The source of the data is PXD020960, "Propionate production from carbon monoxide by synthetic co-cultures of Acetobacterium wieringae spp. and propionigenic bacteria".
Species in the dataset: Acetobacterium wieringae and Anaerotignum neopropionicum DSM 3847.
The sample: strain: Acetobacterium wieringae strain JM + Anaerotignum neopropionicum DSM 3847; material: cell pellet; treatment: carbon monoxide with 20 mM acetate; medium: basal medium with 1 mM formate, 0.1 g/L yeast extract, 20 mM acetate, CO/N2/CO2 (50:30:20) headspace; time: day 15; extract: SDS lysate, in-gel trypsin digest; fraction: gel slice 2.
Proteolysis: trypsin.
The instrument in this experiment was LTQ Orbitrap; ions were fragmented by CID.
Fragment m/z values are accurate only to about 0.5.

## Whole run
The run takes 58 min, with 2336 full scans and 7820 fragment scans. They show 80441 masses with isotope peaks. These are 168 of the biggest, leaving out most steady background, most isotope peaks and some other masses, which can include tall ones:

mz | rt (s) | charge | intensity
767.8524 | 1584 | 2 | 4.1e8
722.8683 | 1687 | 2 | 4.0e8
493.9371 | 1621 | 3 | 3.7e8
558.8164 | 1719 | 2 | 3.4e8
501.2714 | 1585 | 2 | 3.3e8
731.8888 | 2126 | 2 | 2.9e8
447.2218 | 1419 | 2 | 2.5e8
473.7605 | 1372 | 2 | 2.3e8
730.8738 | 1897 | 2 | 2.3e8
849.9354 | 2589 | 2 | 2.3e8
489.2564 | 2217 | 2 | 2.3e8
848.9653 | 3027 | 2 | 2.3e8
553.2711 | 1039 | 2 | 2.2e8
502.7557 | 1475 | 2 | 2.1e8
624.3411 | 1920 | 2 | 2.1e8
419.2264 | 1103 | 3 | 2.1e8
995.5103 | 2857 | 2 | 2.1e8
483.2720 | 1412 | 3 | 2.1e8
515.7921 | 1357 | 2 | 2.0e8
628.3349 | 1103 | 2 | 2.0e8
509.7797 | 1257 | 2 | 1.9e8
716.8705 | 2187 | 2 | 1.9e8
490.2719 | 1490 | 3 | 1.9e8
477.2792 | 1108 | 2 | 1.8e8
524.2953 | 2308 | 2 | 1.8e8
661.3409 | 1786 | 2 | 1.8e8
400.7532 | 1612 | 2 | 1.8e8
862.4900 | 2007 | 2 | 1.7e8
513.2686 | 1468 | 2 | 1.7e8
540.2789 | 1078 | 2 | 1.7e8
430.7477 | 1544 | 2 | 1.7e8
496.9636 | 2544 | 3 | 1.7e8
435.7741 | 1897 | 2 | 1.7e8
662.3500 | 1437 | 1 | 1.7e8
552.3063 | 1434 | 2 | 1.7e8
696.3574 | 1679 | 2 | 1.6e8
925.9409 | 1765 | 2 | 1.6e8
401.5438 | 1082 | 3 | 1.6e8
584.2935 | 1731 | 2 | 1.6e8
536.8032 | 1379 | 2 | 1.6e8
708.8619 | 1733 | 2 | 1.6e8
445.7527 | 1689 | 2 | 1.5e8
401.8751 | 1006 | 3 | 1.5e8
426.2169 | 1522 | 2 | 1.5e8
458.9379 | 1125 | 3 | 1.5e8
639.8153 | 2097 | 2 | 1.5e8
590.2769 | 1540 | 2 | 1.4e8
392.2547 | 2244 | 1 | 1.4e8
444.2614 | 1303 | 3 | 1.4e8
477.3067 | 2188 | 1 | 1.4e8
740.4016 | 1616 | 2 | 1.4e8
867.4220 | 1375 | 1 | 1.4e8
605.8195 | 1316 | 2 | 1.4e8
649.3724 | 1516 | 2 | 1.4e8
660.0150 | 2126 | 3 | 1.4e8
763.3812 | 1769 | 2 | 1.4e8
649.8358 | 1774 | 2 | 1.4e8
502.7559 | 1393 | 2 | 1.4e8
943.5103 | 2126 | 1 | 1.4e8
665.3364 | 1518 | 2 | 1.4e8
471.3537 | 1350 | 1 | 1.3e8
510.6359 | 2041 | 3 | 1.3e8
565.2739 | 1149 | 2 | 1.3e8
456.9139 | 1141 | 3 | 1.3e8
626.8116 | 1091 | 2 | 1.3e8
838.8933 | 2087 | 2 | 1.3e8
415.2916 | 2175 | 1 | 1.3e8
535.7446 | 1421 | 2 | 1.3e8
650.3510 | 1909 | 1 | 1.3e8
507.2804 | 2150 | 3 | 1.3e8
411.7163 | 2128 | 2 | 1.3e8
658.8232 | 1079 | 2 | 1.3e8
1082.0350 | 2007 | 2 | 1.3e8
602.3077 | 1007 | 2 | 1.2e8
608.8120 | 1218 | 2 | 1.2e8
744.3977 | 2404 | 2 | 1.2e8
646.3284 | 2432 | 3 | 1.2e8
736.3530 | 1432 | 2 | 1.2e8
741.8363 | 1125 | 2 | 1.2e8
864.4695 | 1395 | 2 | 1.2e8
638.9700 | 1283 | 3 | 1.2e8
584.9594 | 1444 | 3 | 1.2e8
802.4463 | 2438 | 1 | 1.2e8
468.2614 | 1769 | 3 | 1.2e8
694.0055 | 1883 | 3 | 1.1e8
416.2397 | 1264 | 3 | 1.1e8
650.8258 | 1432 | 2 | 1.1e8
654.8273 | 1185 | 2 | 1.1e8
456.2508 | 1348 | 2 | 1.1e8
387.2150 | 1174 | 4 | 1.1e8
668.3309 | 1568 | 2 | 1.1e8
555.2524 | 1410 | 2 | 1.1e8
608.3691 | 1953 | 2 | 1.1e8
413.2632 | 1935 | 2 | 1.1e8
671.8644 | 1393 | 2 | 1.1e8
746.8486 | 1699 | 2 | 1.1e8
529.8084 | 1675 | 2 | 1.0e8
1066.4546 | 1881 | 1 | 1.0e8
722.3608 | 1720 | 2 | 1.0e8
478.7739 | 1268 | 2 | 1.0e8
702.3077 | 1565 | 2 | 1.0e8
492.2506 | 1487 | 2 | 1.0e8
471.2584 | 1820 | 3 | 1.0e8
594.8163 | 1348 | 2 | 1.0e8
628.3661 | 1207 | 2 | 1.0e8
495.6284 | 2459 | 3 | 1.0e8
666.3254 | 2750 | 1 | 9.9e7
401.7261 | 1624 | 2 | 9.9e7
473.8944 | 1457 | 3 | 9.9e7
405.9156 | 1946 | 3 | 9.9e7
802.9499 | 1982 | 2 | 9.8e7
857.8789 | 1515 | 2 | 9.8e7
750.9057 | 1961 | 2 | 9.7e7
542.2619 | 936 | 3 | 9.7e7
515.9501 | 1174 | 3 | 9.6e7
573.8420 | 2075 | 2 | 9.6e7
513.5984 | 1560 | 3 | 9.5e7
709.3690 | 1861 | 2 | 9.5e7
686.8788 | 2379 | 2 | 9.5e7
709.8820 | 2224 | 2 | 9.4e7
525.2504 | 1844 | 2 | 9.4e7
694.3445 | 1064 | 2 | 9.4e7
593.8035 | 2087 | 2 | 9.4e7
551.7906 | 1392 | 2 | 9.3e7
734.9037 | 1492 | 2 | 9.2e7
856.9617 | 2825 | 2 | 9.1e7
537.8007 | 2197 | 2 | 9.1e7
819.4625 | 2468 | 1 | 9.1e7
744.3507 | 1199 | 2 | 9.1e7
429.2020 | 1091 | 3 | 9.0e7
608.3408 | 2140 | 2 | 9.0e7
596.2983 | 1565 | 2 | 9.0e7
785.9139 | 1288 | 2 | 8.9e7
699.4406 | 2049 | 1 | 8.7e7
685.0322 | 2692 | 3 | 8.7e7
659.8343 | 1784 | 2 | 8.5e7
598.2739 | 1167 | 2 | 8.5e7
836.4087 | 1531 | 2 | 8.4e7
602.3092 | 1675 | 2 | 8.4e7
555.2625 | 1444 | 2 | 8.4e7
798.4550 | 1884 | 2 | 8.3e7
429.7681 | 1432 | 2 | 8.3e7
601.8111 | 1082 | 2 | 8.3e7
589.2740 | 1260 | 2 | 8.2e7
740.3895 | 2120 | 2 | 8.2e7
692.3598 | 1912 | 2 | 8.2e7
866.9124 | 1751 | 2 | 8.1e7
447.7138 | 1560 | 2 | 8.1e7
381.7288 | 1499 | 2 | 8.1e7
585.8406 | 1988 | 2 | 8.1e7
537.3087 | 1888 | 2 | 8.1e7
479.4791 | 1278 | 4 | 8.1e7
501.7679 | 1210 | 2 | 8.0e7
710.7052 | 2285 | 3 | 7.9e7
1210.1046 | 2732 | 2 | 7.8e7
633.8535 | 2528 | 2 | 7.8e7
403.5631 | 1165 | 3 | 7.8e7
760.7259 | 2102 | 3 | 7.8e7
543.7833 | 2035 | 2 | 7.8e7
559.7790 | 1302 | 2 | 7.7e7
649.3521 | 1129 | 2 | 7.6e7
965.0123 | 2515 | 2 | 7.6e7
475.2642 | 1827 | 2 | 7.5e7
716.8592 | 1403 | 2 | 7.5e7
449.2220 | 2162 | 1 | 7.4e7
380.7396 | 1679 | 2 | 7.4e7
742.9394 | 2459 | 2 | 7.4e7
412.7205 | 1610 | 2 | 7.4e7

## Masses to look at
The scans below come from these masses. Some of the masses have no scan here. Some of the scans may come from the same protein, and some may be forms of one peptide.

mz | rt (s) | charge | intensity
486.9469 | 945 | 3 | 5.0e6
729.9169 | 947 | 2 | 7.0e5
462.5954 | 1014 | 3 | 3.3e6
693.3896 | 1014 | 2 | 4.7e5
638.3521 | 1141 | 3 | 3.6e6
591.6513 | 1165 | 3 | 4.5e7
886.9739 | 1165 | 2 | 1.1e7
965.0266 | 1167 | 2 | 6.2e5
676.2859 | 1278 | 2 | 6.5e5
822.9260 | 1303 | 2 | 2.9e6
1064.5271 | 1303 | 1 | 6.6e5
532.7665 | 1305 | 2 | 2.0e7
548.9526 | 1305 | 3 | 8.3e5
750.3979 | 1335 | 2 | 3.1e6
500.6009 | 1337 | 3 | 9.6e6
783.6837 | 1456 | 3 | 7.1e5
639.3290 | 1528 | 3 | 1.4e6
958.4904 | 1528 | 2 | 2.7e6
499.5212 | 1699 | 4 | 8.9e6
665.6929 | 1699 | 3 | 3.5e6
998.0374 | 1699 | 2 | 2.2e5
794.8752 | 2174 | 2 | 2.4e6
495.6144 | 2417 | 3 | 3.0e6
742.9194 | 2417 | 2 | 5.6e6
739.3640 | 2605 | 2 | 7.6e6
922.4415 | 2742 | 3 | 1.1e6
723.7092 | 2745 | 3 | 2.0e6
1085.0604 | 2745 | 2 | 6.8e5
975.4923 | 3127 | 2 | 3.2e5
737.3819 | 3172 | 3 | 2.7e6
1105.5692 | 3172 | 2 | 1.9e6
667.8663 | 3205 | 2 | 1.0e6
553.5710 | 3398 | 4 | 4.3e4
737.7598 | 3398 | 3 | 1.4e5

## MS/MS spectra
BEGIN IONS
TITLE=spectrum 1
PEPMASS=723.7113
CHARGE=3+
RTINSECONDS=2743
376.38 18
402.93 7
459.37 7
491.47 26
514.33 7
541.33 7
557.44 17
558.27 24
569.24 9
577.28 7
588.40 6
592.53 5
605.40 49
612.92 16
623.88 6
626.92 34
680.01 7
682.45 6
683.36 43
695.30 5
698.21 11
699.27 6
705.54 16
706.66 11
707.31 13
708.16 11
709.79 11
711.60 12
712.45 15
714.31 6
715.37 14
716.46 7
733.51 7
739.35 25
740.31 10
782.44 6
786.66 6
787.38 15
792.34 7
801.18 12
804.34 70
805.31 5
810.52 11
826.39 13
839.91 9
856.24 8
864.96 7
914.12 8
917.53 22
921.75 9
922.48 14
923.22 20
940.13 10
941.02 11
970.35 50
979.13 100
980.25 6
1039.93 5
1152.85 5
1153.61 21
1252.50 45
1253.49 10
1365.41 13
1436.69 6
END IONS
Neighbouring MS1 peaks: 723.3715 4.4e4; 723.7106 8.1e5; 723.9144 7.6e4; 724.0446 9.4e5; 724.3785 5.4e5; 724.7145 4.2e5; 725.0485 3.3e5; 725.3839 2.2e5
Fragment assignments: 376.38 is y(3), 605.40 is y(5), 733.51 is y(6), 804.34 is y(7), 402.93 is y(7)^2, 917.53 is y(8), 459.37 is y(8)^2, 623.88 is y(11)^2, 801.18 is y(15)^2, 864.96 is y(17)^2, 922.48 is y(18)^2, 979.13 is y(19)^2, 569.24 is b(6), 739.35 is b(8), 810.52 is b(9), 1153.61 is b(12), 577.28 is b(12)^2, 1252.50 is b(13), 626.92 is b(13)^2, 683.36 is b(14)^2, 1436.69 is b(15), 839.91 is b(17)^2, 941.02 is b(19)^2, 715.37 is y(6)-18, 787.38 is y(7)-17, 557.44 is y(10)-18^2, 709.79 is b(15)-18^2, 541.33 is a(6), 782.44 is a(9), 716.46 is y(6)-18 M+1, 740.31 is b(8) M+1, 805.31 is y(7) M+1, 1253.49 is b(13) M+1
ID: VILDGAGIAIDDVLAQNDSNR
Confidence: confident, 99%
Other candidates: none

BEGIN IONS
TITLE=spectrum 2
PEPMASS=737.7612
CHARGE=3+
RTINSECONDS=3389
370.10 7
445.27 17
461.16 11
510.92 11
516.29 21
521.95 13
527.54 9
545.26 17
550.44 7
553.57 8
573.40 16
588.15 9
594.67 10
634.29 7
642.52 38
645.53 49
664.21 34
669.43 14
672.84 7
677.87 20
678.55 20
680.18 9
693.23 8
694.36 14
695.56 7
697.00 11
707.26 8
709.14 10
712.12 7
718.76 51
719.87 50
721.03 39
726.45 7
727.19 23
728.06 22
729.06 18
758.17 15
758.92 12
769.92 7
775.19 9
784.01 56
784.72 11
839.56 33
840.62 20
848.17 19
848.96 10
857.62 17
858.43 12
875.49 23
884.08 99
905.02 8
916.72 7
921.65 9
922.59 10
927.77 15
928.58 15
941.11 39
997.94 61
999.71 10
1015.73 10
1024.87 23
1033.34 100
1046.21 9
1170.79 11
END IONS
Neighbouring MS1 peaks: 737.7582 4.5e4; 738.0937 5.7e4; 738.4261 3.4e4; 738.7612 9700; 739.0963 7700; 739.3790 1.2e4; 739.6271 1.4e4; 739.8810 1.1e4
Fragment assignments: 445.27 is y(4), 516.29 is y(5), 645.53 is y(6), 857.62 is y(8), 928.58 is y(9), 642.52 is b(12)^2, 784.01 is b(15)^2, 884.08 is b(17)^2, 941.11 is b(18)^2, 997.94 is b(19)^2, 1033.34 is b(20)^2, 775.19 is b(15)-18^2, 839.56 is b(16)-18^2 or y(8)-18, 1170.79 is y(11) or b(11)
ID: ITGVIDKINSEIAVLEANIAK
Confidence: confident, 99%
Other candidates: none

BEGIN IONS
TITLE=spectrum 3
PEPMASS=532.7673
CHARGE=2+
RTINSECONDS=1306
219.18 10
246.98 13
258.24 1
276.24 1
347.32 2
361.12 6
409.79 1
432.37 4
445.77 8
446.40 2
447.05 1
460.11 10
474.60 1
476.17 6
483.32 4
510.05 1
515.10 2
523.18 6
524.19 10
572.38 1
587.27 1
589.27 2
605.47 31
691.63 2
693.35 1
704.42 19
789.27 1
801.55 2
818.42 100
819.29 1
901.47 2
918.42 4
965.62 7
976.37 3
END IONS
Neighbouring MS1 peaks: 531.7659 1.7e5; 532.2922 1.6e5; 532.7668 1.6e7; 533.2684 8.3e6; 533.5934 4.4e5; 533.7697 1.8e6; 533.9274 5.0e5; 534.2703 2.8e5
Fragment assignments: 476.17 is y(4), 605.47 is y(5), 704.42 is y(6), 818.42 is y(7), 965.62 is y(8), 483.32 is y(8)^2, 246.98 is b(2), 361.12 is b(3), 460.11 is b(4), 918.42 is b(8), 801.55 is y(7)-17, 219.18 is a(2), 432.37 is a(4), 819.29 is y(7) M+1
ID: VFNVEEAEK
Confidence: confident, 99%
Other candidates: none

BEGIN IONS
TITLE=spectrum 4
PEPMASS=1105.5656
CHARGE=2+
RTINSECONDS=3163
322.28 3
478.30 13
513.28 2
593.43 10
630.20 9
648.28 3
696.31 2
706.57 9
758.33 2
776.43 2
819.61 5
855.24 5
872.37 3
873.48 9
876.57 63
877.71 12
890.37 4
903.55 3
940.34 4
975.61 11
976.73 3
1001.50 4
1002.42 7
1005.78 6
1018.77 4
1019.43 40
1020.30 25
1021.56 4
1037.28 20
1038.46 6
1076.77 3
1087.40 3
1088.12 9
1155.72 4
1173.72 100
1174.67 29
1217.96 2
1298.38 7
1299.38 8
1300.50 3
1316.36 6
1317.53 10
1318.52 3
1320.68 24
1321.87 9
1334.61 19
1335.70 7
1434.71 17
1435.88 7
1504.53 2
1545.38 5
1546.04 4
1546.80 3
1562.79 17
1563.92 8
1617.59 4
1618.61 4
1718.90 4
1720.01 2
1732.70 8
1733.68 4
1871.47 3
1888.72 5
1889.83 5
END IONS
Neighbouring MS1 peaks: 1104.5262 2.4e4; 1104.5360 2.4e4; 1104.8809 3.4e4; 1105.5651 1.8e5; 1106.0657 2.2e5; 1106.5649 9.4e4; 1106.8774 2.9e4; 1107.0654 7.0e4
Fragment assignments: 322.28 is y(2), 478.30 is y(4), 593.43 is y(5), 706.57 is y(6), 819.61 is y(7), 876.57 is y(8), 975.61 is y(9), 1076.77 is y(10), 1173.72 is y(11), 1320.68 is y(12), 1434.71 is y(13), 1562.79 is y(14), 1718.90 is y(16), 903.55 is y(17)^2, 1005.78 is y(19)^2, 648.28 is b(7), 776.43 is b(8), 890.37 is b(9), 1037.28 is b(10), 1334.61 is b(13), 1732.70 is b(17), 1155.72 is y(11)-18, 630.20 is b(7)-18, 758.33 is b(8)-18, 872.37 is b(9)-18, 873.48 is b(9)-17, 1019.43 is b(10)-18, 1317.53 is b(13)-17, 877.71 is y(8) M+1, 976.73 is y(9) M+1, 1020.30 is b(10)-18 M+1, 1038.46 is b(10) M+1, 1174.67 is y(11) M+1, 1318.52 is b(13)-17 M+1, 1321.87 is y(12) M+1, 1335.70 is b(13) M+1, 1435.88 is y(13) M+1, 1563.92 is y(14) M+1, 1720.01 is y(16) M+1, 1733.68 is b(17) M+1
ID: EAGFSGVQNFPTVGLIDGVFR
Confidence: confident, 99%
Other candidates: none

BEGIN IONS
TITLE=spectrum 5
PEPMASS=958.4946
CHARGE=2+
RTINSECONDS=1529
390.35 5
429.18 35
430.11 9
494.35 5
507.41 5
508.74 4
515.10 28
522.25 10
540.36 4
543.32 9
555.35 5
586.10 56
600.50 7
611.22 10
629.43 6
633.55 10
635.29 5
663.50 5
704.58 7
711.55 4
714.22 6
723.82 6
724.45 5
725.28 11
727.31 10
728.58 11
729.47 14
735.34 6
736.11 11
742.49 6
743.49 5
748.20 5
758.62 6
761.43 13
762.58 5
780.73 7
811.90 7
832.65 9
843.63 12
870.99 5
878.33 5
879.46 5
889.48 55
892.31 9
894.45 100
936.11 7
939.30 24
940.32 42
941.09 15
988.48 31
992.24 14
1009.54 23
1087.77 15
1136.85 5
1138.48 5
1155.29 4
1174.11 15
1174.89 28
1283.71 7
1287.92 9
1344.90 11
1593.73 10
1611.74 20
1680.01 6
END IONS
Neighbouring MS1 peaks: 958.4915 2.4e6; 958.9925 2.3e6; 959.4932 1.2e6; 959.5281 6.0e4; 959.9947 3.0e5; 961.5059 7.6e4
Fragment assignments: 633.55 is y(7), 704.58 is y(8), 761.43 is y(9), 832.65 is y(10), 889.48 is y(11), 988.48 is y(12), 1087.77 is y(13), 1174.89 is y(14), 1287.92 is y(15), 1344.90 is y(16), 894.45 is y(20)^2, 629.43 is b(6), 742.49 is b(7), 1283.71 is b(14), 1611.74 is b(18), 555.35 is b(5)-17, 611.22 is b(6)-18, 724.45 is b(7)-18, 725.28 is b(7)-17, 1009.54 is b(10)-18, 1138.48 is b(12)-17, 1593.73 is b(18)-18, 714.22 is a(7), 762.58 is y(9) M+1
ID: EQEANGISVVGAGAGTGISAK
Confidence: confident, 99%
Other candidates: none

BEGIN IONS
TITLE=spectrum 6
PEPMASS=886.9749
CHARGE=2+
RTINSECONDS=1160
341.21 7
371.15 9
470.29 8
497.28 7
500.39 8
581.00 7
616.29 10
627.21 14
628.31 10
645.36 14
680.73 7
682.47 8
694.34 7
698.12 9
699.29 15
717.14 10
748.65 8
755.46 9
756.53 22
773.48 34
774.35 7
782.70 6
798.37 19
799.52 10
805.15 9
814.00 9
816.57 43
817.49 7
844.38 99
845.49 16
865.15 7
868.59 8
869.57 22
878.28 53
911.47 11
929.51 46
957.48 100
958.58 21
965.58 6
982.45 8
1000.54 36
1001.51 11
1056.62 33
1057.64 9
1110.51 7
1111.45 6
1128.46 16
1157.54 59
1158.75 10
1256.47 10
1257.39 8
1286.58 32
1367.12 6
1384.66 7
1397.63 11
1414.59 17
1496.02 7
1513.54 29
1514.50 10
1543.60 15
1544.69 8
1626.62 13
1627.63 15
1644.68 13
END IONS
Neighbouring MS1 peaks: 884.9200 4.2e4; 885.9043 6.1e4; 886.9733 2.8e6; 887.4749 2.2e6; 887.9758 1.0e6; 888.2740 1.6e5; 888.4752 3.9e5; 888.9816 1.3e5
Fragment assignments: 645.36 is y(5), 773.48 is y(6), 844.38 is y(7), 957.48 is y(8), 1056.62 is y(9), 1157.54 is y(10), 1286.58 is y(11), 1414.59 is y(12), 1543.60 is y(13), 1644.68 is y(14), 616.29 is b(5), 717.14 is b(6), 816.57 is b(7), 929.51 is b(8), 1000.54 is b(9), 1128.46 is b(10), 1256.47 is b(11), 1384.66 is b(12), 1513.54 is b(13), 1626.62 is b(14), 371.15 is y(3)-18, 627.21 is y(5)-18, 755.46 is y(6)-18, 1397.63 is y(12)-17, 1627.63 is y(14)-17, 341.21 is b(3)-18, 699.29 is b(6)-18, 798.37 is b(7)-18, 911.47 is b(8)-18, 982.45 is b(9)-18, 1110.51 is b(10)-18, 470.29 is b(4)-17 or y(8)-18^2, 814.00 is b(14)^2 or y(14)-18^2, 878.28 is precursor-18^2, 774.35 is y(6) M+1, 799.52 is b(7)-18 M+1, 817.49 is b(7) M+1, 845.49 is y(7) M+1, 958.58 is y(8) M+1, 1001.51 is b(9) M+1, 1057.64 is y(9) M+1, 1257.39 is b(11) M+1, 1514.50 is b(13) M+1, 1544.69 is y(13) M+1
ID: KTEQETVLAQQQEIK
Confidence: confident, 99%
Other candidates: none

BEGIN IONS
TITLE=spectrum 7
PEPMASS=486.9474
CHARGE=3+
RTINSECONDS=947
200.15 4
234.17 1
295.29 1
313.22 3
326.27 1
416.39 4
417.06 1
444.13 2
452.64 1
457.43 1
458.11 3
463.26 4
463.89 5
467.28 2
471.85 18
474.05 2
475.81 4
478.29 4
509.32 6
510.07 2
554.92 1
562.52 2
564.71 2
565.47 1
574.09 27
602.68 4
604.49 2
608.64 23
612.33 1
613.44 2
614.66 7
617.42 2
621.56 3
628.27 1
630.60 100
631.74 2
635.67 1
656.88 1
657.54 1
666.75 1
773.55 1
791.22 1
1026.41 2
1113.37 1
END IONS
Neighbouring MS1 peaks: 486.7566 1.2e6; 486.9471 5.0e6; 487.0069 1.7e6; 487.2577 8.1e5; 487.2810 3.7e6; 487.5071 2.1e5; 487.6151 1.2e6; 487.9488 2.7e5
Fragment assignments: 509.32 is y(9)^2, 574.09 is y(10)^2, 630.60 is y(11)^2, 200.15 is b(2), 313.22 is b(3), 613.44 is b(11)^2, 564.71 is y(10)-18^2, 621.56 is y(11)-18^2
ID: AKIEADRLQTVSK
Confidence: confident, 99%
Other candidates: none

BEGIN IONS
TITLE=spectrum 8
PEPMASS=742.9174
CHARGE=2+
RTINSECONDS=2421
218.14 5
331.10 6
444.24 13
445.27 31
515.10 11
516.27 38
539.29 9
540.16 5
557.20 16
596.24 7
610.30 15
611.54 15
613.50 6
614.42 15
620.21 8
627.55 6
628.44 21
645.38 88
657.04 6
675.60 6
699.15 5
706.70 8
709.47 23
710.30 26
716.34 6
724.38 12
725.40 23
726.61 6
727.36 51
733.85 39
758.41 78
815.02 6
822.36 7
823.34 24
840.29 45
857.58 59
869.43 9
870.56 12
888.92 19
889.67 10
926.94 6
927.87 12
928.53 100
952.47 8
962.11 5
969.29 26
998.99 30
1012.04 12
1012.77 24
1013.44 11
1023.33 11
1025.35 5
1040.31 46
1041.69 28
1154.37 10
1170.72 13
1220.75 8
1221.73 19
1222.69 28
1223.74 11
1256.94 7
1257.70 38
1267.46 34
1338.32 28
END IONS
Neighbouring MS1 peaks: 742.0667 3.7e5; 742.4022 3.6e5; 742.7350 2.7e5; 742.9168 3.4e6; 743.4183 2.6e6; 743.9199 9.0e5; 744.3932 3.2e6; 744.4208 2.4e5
Compared with scan 2, this peptide measures about 726.44 Da lighter. Recurring here: scan 2's y(4), y(5), y(6), y(8) and y(9).
Fragment assignments: 218.14 is y(2), 331.10 is y(3), 445.27 is y(4), 516.27 is y(5), 645.38 is y(6), 758.41 is y(7), 857.58 is y(8), 928.53 is y(9), 1041.69 is y(10), 1170.72 is y(11), 1257.70 is y(12), 444.24 is b(4), 557.20 is b(5), 628.44 is b(6), 727.36 is b(7), 840.29 is b(8), 969.29 is b(9), 1040.31 is b(10), 1154.37 is b(11), 1267.46 is b(12), 539.29 is b(5)-18, 610.30 is b(6)-18, 709.47 is b(7)-18, 710.30 is b(7)-17, 822.36 is b(8)-18, 823.34 is b(8)-17, 952.47 is b(9)-17, 733.85 is precursor-18^2
ID: INSEIAVLEANIAK
Confidence: confident, 99%
Other candidates: none

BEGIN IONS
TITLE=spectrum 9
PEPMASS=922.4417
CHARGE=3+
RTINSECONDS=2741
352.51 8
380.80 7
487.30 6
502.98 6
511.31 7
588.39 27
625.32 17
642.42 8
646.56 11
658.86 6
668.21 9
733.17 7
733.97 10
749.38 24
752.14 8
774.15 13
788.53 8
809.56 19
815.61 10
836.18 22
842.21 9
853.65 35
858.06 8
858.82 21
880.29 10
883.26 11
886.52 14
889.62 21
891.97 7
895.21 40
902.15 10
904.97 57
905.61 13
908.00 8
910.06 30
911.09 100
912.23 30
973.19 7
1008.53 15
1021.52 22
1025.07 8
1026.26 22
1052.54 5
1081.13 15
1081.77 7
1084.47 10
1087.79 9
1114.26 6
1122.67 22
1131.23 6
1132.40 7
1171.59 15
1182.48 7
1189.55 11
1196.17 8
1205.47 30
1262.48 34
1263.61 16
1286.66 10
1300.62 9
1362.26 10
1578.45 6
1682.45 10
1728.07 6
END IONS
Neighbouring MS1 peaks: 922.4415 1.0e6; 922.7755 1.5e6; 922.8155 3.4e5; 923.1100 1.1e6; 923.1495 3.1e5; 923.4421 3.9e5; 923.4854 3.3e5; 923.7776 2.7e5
Fragment assignments: 1021.52 is y(9), 511.31 is y(9)^2, 668.21 is y(12)^2, 1081.13 is y(20)^2, 1205.47 is y(22)^2, 1262.48 is y(23)^2, 842.21 is y(23)^3, 733.17 is b(6), 1132.40 is b(10), 1189.55 is b(11), 752.14 is b(14)^2, 658.86 is y(12)-18^2, 1196.17 is y(22)-18^2, 487.30 is b(4)-17, 1171.59 is b(11)-18, 836.18 is y(7) or y(23)-18^3, 1122.67 is b(21)^2 or y(21)-18^2
ID: QIDM(ox)TQNTIAGIEAEIGKANEEMSR
Confidence: confident, 99%
Other candidates: none

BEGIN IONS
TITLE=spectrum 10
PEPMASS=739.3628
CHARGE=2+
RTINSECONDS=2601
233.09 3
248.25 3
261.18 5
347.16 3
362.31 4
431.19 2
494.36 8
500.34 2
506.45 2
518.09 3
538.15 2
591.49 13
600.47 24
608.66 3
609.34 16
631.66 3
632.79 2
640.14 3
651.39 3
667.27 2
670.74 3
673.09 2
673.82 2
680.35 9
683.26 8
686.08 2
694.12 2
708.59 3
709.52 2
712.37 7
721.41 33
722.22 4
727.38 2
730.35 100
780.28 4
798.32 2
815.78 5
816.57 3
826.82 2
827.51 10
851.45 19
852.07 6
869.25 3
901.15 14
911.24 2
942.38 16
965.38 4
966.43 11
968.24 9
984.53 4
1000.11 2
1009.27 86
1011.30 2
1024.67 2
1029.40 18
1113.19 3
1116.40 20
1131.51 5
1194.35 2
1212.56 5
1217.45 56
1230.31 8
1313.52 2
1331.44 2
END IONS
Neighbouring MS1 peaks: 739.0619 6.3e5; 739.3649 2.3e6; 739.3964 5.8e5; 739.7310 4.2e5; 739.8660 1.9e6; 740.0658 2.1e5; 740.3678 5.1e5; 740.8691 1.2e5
Fragment assignments: 248.25 is y(2), 347.16 is y(3), 494.36 is y(4), 609.34 is y(5), 680.35 is y(6), 827.51 is y(7), 942.38 is y(8), 1029.40 is y(9), 1116.40 is y(10), 1217.45 is y(11), 261.18 is b(2), 362.31 is b(3), 651.39 is b(6), 798.32 is b(7), 869.25 is b(8), 984.53 is b(9), 1131.51 is b(10), 1230.31 is b(11), 1331.44 is b(12), 591.49 is y(5)-18, 600.47 is y(11)-18^2, 431.19 is b(4)-18, 780.28 is b(7)-18, 851.45 is b(8)-18, 966.43 is b(9)-18, 1212.56 is b(11)-18, 1313.52 is b(12)-18, 233.09 is a(2), 730.35 is precursor-18^2
ID: LFTSSDFADFVTK
Confidence: confident, 99%
Other candidates: none

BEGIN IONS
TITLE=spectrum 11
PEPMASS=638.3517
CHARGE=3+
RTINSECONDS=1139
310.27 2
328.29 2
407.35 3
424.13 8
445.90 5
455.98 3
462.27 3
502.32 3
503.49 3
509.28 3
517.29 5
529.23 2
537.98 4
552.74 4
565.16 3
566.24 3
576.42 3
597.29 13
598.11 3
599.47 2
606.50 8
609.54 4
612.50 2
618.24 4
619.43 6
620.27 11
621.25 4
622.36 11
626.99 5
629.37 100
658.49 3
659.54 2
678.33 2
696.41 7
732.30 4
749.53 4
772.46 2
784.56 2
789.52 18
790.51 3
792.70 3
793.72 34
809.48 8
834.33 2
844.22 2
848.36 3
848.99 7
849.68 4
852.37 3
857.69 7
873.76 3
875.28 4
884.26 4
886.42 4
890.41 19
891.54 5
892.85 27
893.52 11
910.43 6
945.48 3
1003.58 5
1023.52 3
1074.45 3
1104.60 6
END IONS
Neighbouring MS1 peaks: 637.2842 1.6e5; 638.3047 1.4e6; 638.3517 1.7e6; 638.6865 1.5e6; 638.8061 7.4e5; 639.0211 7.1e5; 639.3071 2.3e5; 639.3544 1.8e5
Fragment assignments: 789.52 is y(8), 890.41 is y(9), 445.90 is y(9)^2, 1003.58 is y(10), 502.32 is y(10)^2, 1104.60 is y(11), 609.54 is y(12)^2, 793.72 is y(16)^2, 892.85 is y(18)^2, 328.29 is b(3), 597.29 is b(6), 696.41 is b(7), 809.48 is b(8), 910.43 is b(9), 1023.52 is b(10), 678.33 is b(7)-18, 598.11 is b(6) M+1, 790.51 is y(8) M+1, 891.54 is y(9) M+1
ID: KAQPGDVITITGNNAASKK
Confidence: confident, 99%
Other candidates: none

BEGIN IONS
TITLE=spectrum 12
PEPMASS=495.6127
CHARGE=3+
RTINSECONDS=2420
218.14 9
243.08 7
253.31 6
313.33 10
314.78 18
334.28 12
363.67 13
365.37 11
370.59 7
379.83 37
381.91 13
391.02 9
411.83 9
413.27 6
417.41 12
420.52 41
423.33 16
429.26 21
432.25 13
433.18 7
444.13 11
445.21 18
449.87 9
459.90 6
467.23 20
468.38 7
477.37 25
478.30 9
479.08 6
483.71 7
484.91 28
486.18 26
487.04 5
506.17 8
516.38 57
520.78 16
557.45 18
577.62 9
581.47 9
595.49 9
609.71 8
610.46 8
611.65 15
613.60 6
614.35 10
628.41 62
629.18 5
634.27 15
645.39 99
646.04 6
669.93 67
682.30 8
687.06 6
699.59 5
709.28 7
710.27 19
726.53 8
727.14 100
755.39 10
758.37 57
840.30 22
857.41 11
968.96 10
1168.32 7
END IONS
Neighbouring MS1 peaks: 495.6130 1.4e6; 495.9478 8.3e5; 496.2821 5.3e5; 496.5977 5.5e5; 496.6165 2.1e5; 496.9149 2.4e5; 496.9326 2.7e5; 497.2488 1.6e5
The same neutral mass as scan 8, in a different charge state and at about the same time. The peaks in common include scan 8's b(7), b(8), y(2), y(4), y(5), y(6), y(7) and y(8).
Fragment assignments: 218.14 is y(2), 445.21 is y(4), 516.38 is y(5), 645.39 is y(6), 758.37 is y(7), 379.83 is y(7)^2, 857.41 is y(8), 429.26 is y(8)^2, 444.13 is b(4), 628.41 is b(6), 727.14 is b(7), 840.30 is b(8), 420.52 is b(8)^2, 520.78 is b(10)^2, 634.27 is b(12)^2, 669.93 is b(13)^2, 370.59 is y(7)-18^2, 709.28 is b(7)-18, 411.83 is b(8)-18^2
ID: INSEIAVLEANIAK
Confidence: confident, 99%
Other candidates: none

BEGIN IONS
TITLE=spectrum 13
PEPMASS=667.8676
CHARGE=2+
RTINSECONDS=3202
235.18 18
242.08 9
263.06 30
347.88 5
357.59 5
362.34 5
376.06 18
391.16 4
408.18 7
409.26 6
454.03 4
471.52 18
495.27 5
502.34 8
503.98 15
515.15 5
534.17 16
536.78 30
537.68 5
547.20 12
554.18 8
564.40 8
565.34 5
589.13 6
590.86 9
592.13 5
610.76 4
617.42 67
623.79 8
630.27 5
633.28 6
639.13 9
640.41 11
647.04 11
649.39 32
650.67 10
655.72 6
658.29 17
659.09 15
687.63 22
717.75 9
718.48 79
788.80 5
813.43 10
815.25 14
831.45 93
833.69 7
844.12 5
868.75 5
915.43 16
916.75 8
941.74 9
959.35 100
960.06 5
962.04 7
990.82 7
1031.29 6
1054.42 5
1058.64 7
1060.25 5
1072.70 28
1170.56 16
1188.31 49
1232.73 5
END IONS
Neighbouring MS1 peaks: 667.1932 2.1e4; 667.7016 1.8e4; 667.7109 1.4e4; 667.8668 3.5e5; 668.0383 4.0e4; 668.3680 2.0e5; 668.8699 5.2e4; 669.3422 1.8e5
Fragment assignments: 502.34 is y(4), 617.42 is y(5), 718.48 is y(6), 831.45 is y(7), 959.35 is y(8), 1072.70 is y(9), 536.78 is y(9)^2, 263.06 is b(2), 376.06 is b(3), 503.98 is b(4), 1188.31 is b(10), 242.08 is y(2)-18, 813.43 is y(7)-18, 815.25 is b(7)-18, 1170.56 is b(10)-18, 235.18 is a(2)
ID: DFLQITDELLK
Confidence: confident, 99%
Other candidates: none

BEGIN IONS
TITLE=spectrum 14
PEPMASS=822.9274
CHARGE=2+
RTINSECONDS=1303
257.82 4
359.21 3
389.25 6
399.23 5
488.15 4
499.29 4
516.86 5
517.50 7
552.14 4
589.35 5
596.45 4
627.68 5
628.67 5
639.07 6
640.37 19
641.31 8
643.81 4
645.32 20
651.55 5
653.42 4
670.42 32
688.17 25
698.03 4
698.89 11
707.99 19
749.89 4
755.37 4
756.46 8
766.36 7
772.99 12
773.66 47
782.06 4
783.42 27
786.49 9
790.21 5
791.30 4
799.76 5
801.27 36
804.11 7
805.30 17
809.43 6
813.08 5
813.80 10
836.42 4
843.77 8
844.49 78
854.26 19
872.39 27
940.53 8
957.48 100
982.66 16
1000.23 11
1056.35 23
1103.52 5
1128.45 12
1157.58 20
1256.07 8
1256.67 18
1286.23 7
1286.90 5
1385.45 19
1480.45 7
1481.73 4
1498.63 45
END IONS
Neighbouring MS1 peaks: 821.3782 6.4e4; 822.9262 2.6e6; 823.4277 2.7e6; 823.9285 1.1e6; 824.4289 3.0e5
Relative to scan 6, this peptide measures about 128.10 Da lighter. Recurring here: scan 6's y(5), y(6), y(7), y(8), y(9) and y(10). Moved by the same mass: that scan's b(5) to 488.15 (b(4) here), b(6) to 589.35 (b(5) here), b(7) to 688.17 (b(6) here), b(8) to 801.27 (b(7) here), b(9) to 872.39 (b(8) here).
Fragment assignments: 389.25 is y(3), 645.32 is y(5), 773.66 is y(6), 844.49 is y(7), 957.48 is y(8), 1056.35 is y(9), 1157.58 is y(10), 643.81 is y(11)^2, 707.99 is y(12)^2, 359.21 is b(3), 488.15 is b(4), 589.35 is b(5), 688.17 is b(6), 801.27 is b(7), 872.39 is b(8), 1000.23 is b(9), 1128.45 is b(10), 1256.67 is b(11), 1385.45 is b(12), 1498.63 is b(13), 499.29 is y(4)-18, 755.37 is y(6)-18, 940.53 is y(8)-17, 698.89 is y(12)-18^2, 670.42 is b(6)-18, 783.42 is b(7)-18, 854.26 is b(8)-18, 1481.73 is b(13)-17, 813.80 is precursor-18^2
ID: TEQETVLAQQQEIK
Confidence: confident, 99%
Other candidates: none

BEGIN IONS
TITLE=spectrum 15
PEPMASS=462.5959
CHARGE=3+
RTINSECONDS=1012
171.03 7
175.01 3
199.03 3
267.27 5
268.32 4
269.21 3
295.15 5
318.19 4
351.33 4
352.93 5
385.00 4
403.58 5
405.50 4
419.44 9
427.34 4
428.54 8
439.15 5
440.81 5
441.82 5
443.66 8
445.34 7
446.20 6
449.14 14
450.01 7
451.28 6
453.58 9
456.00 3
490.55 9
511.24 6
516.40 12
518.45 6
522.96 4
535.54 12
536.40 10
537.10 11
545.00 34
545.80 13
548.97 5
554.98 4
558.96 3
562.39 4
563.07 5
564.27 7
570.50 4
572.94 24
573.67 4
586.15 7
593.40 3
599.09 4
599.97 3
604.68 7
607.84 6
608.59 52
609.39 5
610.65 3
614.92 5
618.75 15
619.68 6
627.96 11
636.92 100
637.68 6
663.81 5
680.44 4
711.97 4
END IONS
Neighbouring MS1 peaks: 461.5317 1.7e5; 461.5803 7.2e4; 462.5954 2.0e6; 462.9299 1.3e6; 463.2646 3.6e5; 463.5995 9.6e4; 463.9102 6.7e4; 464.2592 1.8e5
Fragment assignments: 516.40 is y(9)^2, 572.94 is y(10)^2, 608.59 is y(11)^2, 636.92 is y(12)^2, 171.03 is b(2), 627.96 is y(12)-18^2
ID: LGALKDSQINQAK
Confidence: probable, 95%
Other candidates: none

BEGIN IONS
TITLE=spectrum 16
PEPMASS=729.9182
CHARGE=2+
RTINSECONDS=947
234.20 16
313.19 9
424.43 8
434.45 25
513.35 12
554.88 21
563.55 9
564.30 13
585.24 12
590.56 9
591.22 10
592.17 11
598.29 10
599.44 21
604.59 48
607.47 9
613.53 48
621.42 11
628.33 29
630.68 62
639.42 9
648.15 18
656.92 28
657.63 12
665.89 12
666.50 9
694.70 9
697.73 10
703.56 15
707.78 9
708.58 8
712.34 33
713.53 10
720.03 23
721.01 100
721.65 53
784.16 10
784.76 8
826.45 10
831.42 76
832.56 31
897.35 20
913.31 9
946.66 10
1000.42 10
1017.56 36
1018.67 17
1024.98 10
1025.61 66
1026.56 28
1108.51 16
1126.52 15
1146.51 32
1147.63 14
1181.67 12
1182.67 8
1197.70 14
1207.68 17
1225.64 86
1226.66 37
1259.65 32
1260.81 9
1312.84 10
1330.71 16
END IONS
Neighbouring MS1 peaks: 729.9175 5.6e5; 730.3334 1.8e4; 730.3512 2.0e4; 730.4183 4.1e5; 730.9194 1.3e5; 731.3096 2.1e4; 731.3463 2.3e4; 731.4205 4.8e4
Same neutral mass as scan 7, at another charge and at about the same time. Recurring here: scan 7's b(3), b(11)^2 and y(11)^2.
Fragment assignments: 234.20 is y(2), 831.42 is y(7), 1017.56 is y(9), 1146.51 is y(10), 1259.65 is y(11), 630.68 is y(11)^2, 313.19 is b(3), 513.35 is b(5), 628.33 is b(6), 897.35 is b(8), 1025.61 is b(9), 1126.52 is b(10), 1225.64 is b(11), 613.53 is b(11)^2, 656.92 is b(12)^2, 1108.51 is b(10)-18, 1207.68 is b(11)-18, 1197.70 is a(11), 721.01 is precursor-18^2, 832.56 is y(7) M+1, 1018.67 is y(9) M+1, 1026.56 is b(9) M+1, 1147.63 is y(10) M+1, 1226.66 is b(11) M+1, 1260.81 is y(11) M+1
ID: AKIEADRLQTVSK
Confidence: confident, 98%
Other candidates: none

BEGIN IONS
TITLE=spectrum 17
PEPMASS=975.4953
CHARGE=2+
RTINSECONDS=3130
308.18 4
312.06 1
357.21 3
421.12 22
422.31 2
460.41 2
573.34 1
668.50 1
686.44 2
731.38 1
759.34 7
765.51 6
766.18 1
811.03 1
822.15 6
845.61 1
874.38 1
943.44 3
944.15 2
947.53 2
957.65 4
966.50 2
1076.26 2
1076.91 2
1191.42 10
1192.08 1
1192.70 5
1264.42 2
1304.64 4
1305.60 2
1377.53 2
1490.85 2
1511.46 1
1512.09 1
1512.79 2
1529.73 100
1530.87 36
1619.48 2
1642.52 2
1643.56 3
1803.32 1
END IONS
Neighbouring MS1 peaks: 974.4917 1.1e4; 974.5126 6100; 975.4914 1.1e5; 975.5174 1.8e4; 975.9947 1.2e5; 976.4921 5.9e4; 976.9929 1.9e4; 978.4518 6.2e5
Fragment assignments: 460.41 is y(4), 573.34 is y(5), 686.44 is y(6), 1191.42 is y(10), 1304.64 is y(11), 1529.73 is y(13), 765.51 is y(13)^2, 822.15 is y(14)^2, 308.18 is b(2), 421.12 is b(3), 759.34 is b(6), 874.38 is b(7), 1377.53 is b(11), 966.50 is precursor-18^2, 422.31 is b(3) M+1, 1305.60 is y(11) M+1, 1530.87 is y(13) M+1
ID: M(ox)C(cam)IPQIDENFLLEALK
Confidence: confident, 99%
Other candidates: none

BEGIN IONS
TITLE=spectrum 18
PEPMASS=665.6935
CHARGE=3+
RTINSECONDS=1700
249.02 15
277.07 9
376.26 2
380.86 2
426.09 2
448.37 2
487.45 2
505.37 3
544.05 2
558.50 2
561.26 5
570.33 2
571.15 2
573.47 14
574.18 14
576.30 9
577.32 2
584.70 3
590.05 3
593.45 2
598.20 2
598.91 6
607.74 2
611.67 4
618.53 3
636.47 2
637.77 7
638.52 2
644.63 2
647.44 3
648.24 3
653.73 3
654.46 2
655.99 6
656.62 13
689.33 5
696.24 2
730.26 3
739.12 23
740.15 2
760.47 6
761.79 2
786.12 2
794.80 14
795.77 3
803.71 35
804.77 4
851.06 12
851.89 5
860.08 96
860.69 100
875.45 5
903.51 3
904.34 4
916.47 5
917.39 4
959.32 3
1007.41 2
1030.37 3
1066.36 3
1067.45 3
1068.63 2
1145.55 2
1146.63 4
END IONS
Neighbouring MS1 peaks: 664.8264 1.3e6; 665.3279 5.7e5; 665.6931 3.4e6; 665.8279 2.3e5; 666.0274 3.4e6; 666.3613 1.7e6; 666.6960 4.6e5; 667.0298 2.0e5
Fragment assignments: 376.26 is y(3), 505.37 is y(4), 576.30 is y(5), 689.33 is y(6), 760.47 is y(7), 875.45 is y(8), 1146.63 is y(11), 574.18 is y(11)^2, 739.12 is y(14)^2, 803.71 is y(15)^2, 860.08 is y(16)^2, 277.07 is b(2), 1007.41 is b(9), 860.69 is b(16)^2, 851.06 is y(16)-18^2, 249.02 is a(2), 794.80 is y(15)-17^2 or y(15)-18^2, 577.32 is y(5) M+1
ID: YIIESDKASLDALAETKK
Confidence: confident, 99%
Other candidates: none

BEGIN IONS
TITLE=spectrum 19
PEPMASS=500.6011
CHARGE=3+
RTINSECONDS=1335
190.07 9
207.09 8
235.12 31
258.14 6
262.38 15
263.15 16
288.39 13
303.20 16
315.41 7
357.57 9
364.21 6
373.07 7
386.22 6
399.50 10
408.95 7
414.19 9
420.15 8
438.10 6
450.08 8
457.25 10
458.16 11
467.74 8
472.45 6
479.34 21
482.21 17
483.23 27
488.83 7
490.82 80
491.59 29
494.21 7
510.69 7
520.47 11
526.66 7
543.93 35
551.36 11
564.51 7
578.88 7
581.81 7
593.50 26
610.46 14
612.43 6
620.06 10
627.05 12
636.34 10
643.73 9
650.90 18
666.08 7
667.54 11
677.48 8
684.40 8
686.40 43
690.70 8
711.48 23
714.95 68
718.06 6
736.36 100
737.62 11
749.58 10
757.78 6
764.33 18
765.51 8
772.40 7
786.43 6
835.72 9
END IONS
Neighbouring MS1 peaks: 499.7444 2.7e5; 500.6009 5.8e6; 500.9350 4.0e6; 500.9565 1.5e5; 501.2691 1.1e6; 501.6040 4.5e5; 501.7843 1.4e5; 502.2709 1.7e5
Fragment assignments: 543.93 is y(10)^2, 593.50 is y(11)^2, 650.90 is y(12)^2, 686.40 is y(13)^2, 458.16 is y(13)^3, 714.95 is y(14)^2, 414.19 is b(5), 627.05 is b(13)^2, 482.21 is b(10)-18^2, 677.48 is b(14)^2 or y(13)-18^2
ID: AGADVLVAHM(ox)GLTTK
Confidence: confident, 99%
Other candidates: none

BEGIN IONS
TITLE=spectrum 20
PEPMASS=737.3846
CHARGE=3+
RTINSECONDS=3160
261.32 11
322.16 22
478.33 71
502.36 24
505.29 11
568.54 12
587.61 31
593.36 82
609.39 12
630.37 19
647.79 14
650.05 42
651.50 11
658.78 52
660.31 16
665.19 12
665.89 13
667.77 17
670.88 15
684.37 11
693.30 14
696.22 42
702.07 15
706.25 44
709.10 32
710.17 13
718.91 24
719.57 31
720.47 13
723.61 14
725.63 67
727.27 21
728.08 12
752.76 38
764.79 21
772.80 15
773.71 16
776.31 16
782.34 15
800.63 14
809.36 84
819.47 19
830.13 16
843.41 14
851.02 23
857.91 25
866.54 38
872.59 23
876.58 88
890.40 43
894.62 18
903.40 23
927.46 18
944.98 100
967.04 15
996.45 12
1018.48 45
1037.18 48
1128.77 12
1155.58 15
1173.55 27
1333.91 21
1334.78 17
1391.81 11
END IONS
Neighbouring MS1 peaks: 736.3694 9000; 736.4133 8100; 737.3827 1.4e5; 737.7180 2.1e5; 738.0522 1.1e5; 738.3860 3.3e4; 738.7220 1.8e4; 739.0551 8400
Same neutral mass as scan 4, at another charge and at about the same time. Shared peaks include that scan's y(2), y(4), y(5), y(6), y(7), y(8), y(11) and y(17)^2.
Fragment assignments: 322.16 is y(2), 478.33 is y(4), 593.36 is y(5), 706.25 is y(6), 819.47 is y(7), 876.58 is y(8), 1173.55 is y(11), 587.61 is y(11)^2, 782.34 is y(14)^2, 903.40 is y(17)^2, 776.31 is b(8), 890.40 is b(9), 667.77 is b(13)^2, 1391.81 is b(14), 696.22 is b(14)^2, 752.76 is b(15)^2, 809.36 is b(16)^2, 944.98 is b(19)^2, 1018.48 is b(20)^2, 894.62 is y(17)-18^2, 630.37 is b(7)-18, 609.39 is b(12)-18^2, 658.78 is b(13)-18^2, 800.63 is b(16)-18^2, 857.91 is b(17)-18^2
ID: EAGFSGVQNFPTVGLIDGVFR
Confidence: confident, 99%
Other candidates: none

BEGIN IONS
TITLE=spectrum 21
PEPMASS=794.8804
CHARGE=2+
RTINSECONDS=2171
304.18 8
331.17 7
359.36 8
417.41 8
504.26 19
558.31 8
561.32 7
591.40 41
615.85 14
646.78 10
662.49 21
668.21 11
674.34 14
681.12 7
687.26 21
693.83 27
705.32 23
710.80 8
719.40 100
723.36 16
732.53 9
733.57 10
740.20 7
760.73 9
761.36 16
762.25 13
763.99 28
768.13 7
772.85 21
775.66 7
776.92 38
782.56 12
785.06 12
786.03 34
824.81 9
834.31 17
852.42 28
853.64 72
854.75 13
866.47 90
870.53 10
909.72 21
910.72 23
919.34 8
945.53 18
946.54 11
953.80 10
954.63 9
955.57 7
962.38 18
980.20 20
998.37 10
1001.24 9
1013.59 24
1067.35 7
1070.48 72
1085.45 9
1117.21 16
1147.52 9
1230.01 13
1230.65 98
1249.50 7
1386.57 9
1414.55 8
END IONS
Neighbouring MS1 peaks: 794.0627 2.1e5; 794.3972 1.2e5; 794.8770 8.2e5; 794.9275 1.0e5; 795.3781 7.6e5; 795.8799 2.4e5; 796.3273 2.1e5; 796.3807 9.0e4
Fragment assignments: 304.18 is y(2), 417.41 is y(3), 504.26 is y(4), 591.40 is y(5), 662.49 is y(6), 719.40 is y(7), 866.47 is y(8), 1013.59 is y(9), 1070.48 is y(10), 1230.65 is y(11), 615.85 is y(11)^2, 1386.57 is y(13), 693.83 is y(13)^2, 359.36 is b(4), 723.36 is b(7), 870.53 is b(8), 998.37 is b(10), 1085.45 is b(11), 1414.55 is b(14), 558.31 is b(6)-18, 705.32 is b(7)-18, 852.42 is b(8)-18, 331.17 is a(4), 786.03 is precursor-18^2
ID: TTGVC(cam)GFFGASSIER
Confidence: confident, 99%
Other candidates: none

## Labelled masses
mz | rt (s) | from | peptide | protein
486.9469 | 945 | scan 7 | AKIEADRLQTVSK | Peptidoglycan DD-metalloendopeptidase family protein (A0A5D0WQ24)
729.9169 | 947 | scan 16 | AKIEADRLQTVSK | Peptidoglycan DD-metalloendopeptidase family protein (A0A5D0WQ24)
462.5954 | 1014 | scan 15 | LGALKDSQINQAK | tyrS
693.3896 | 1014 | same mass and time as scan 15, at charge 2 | LGALKDSQINQAK | tyrS
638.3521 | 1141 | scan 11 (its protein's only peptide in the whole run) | KAQPGDVITITGNNAASKK | Sulfurtransferase TusA family protein (A0A5D0WIB9) (rests on one peptide)
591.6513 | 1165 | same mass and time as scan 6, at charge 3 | KTEQETVLAQQQEIK | Peptidoglycan DD-metalloendopeptidase family protein (A0A5D0WQ24)
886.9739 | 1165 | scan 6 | KTEQETVLAQQQEIK | Peptidoglycan DD-metalloendopeptidase family protein (A0A5D0WQ24)
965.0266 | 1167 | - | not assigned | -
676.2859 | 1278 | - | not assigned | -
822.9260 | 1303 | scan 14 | TEQETVLAQQQEIK | Peptidoglycan DD-metalloendopeptidase family protein (A0A5D0WQ24)
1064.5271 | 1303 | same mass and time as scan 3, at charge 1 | VFNVEEAEK | Phosphoenolpyruvate hydrolase family protein (A0A1F2PK07)
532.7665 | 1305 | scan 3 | VFNVEEAEK | Phosphoenolpyruvate hydrolase family protein (A0A1F2PK07)
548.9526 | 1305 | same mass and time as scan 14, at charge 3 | TEQETVLAQQQEIK | Peptidoglycan DD-metalloendopeptidase family protein (A0A5D0WQ24)
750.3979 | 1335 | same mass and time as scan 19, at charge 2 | AGADVLVAHM(ox)GLTTK | Phosphoenolpyruvate hydrolase family protein (A0A1F2PK07)
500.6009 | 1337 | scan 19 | AGADVLVAHM(ox)GLTTK | Phosphoenolpyruvate hydrolase family protein (A0A1F2PK07)
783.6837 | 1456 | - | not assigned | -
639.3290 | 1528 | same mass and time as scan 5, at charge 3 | EQEANGISVVGAGAGTGISAK | Phosphoenolpyruvate hydrolase family protein (A0A1F2PK07)
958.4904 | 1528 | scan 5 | EQEANGISVVGAGAGTGISAK | Phosphoenolpyruvate hydrolase family protein (A0A1F2PK07)
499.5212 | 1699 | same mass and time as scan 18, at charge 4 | YIIESDKASLDALAETKK | Peptidoglycan DD-metalloendopeptidase family protein (A0A5D0WQ24)
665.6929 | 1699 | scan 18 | YIIESDKASLDALAETKK | Peptidoglycan DD-metalloendopeptidase family protein (A0A5D0WQ24)
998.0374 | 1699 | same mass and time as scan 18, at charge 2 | YIIESDKASLDALAETKK | Peptidoglycan DD-metalloendopeptidase family protein (A0A5D0WQ24)
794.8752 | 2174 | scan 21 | TTGVC(cam)GFFGASSIER | Phosphoenolpyruvate hydrolase family protein (A0A1F2PK07)
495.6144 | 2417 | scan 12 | INSEIAVLEANIAK | Peptidoglycan DD-metalloendopeptidase family protein (A0A5D0WQ24)
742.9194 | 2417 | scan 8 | INSEIAVLEANIAK | Peptidoglycan DD-metalloendopeptidase family protein (A0A5D0WQ24)
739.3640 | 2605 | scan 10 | LFTSSDFADFVTK | Peptidoglycan DD-metalloendopeptidase family protein (A0A5D0WQ24)
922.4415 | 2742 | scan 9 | QIDM(ox)TQNTIAGIEAEIGKANEEMSR | Peptidoglycan DD-metalloendopeptidase family protein (A0A5D0WQ24)
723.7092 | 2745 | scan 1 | VILDGAGIAIDDVLAQNDSNR | D-glycerate 2-kinase (A0A136WF39)
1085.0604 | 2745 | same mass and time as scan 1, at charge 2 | VILDGAGIAIDDVLAQNDSNR | D-glycerate 2-kinase (A0A136WF39)
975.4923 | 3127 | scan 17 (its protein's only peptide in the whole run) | M(ox)C(cam)IPQIDENFLLEALK | ilvK (rests on one peptide)
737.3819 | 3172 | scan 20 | EAGFSGVQNFPTVGLIDGVFR | Phosphoenolpyruvate hydrolase family protein (A0A1F2PK07)
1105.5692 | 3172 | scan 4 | EAGFSGVQNFPTVGLIDGVFR | Phosphoenolpyruvate hydrolase family protein (A0A1F2PK07)
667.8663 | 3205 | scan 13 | DFLQITDELLK | D-glycerate 2-kinase (A0A136WF39)
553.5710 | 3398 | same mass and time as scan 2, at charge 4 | ITGVIDKINSEIAVLEANIAK | Peptidoglycan DD-metalloendopeptidase family protein (A0A5D0WQ24)
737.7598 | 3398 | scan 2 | ITGVIDKINSEIAVLEANIAK | Peptidoglycan DD-metalloendopeptidase family protein (A0A5D0WQ24)

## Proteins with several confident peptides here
- Scans 1 and 13: 2 peptides of D-glycerate 2-kinase (CLNEO_11430, A0A136WF39, Anaerotignum neopropionicum). These scans cover residues 138-148 and 368-388 of its 415 residues.
- Scans 2, 6, 7, 8, 9, 10, 12, 14, 16 and 18: 8 peptides of Peptidoglycan DD-metalloendopeptidase family protein (FXB42_08500, A0A5D0WQ24, Acetobacterium wieringae). These scans cover residues 46-91, 129-141, 147-164 and 171-198 of its 389 residues.
- Scans 3, 4, 5, 19, 20 and 21: 5 peptides of Phosphoenolpyruvate hydrolase family protein (ACWI_08350, A0A1F2PK07, Acetobacterium wieringae). These scans cover residues 14-34, 111-131, 162-170, 174-188 and 242-256 of its 275 residues.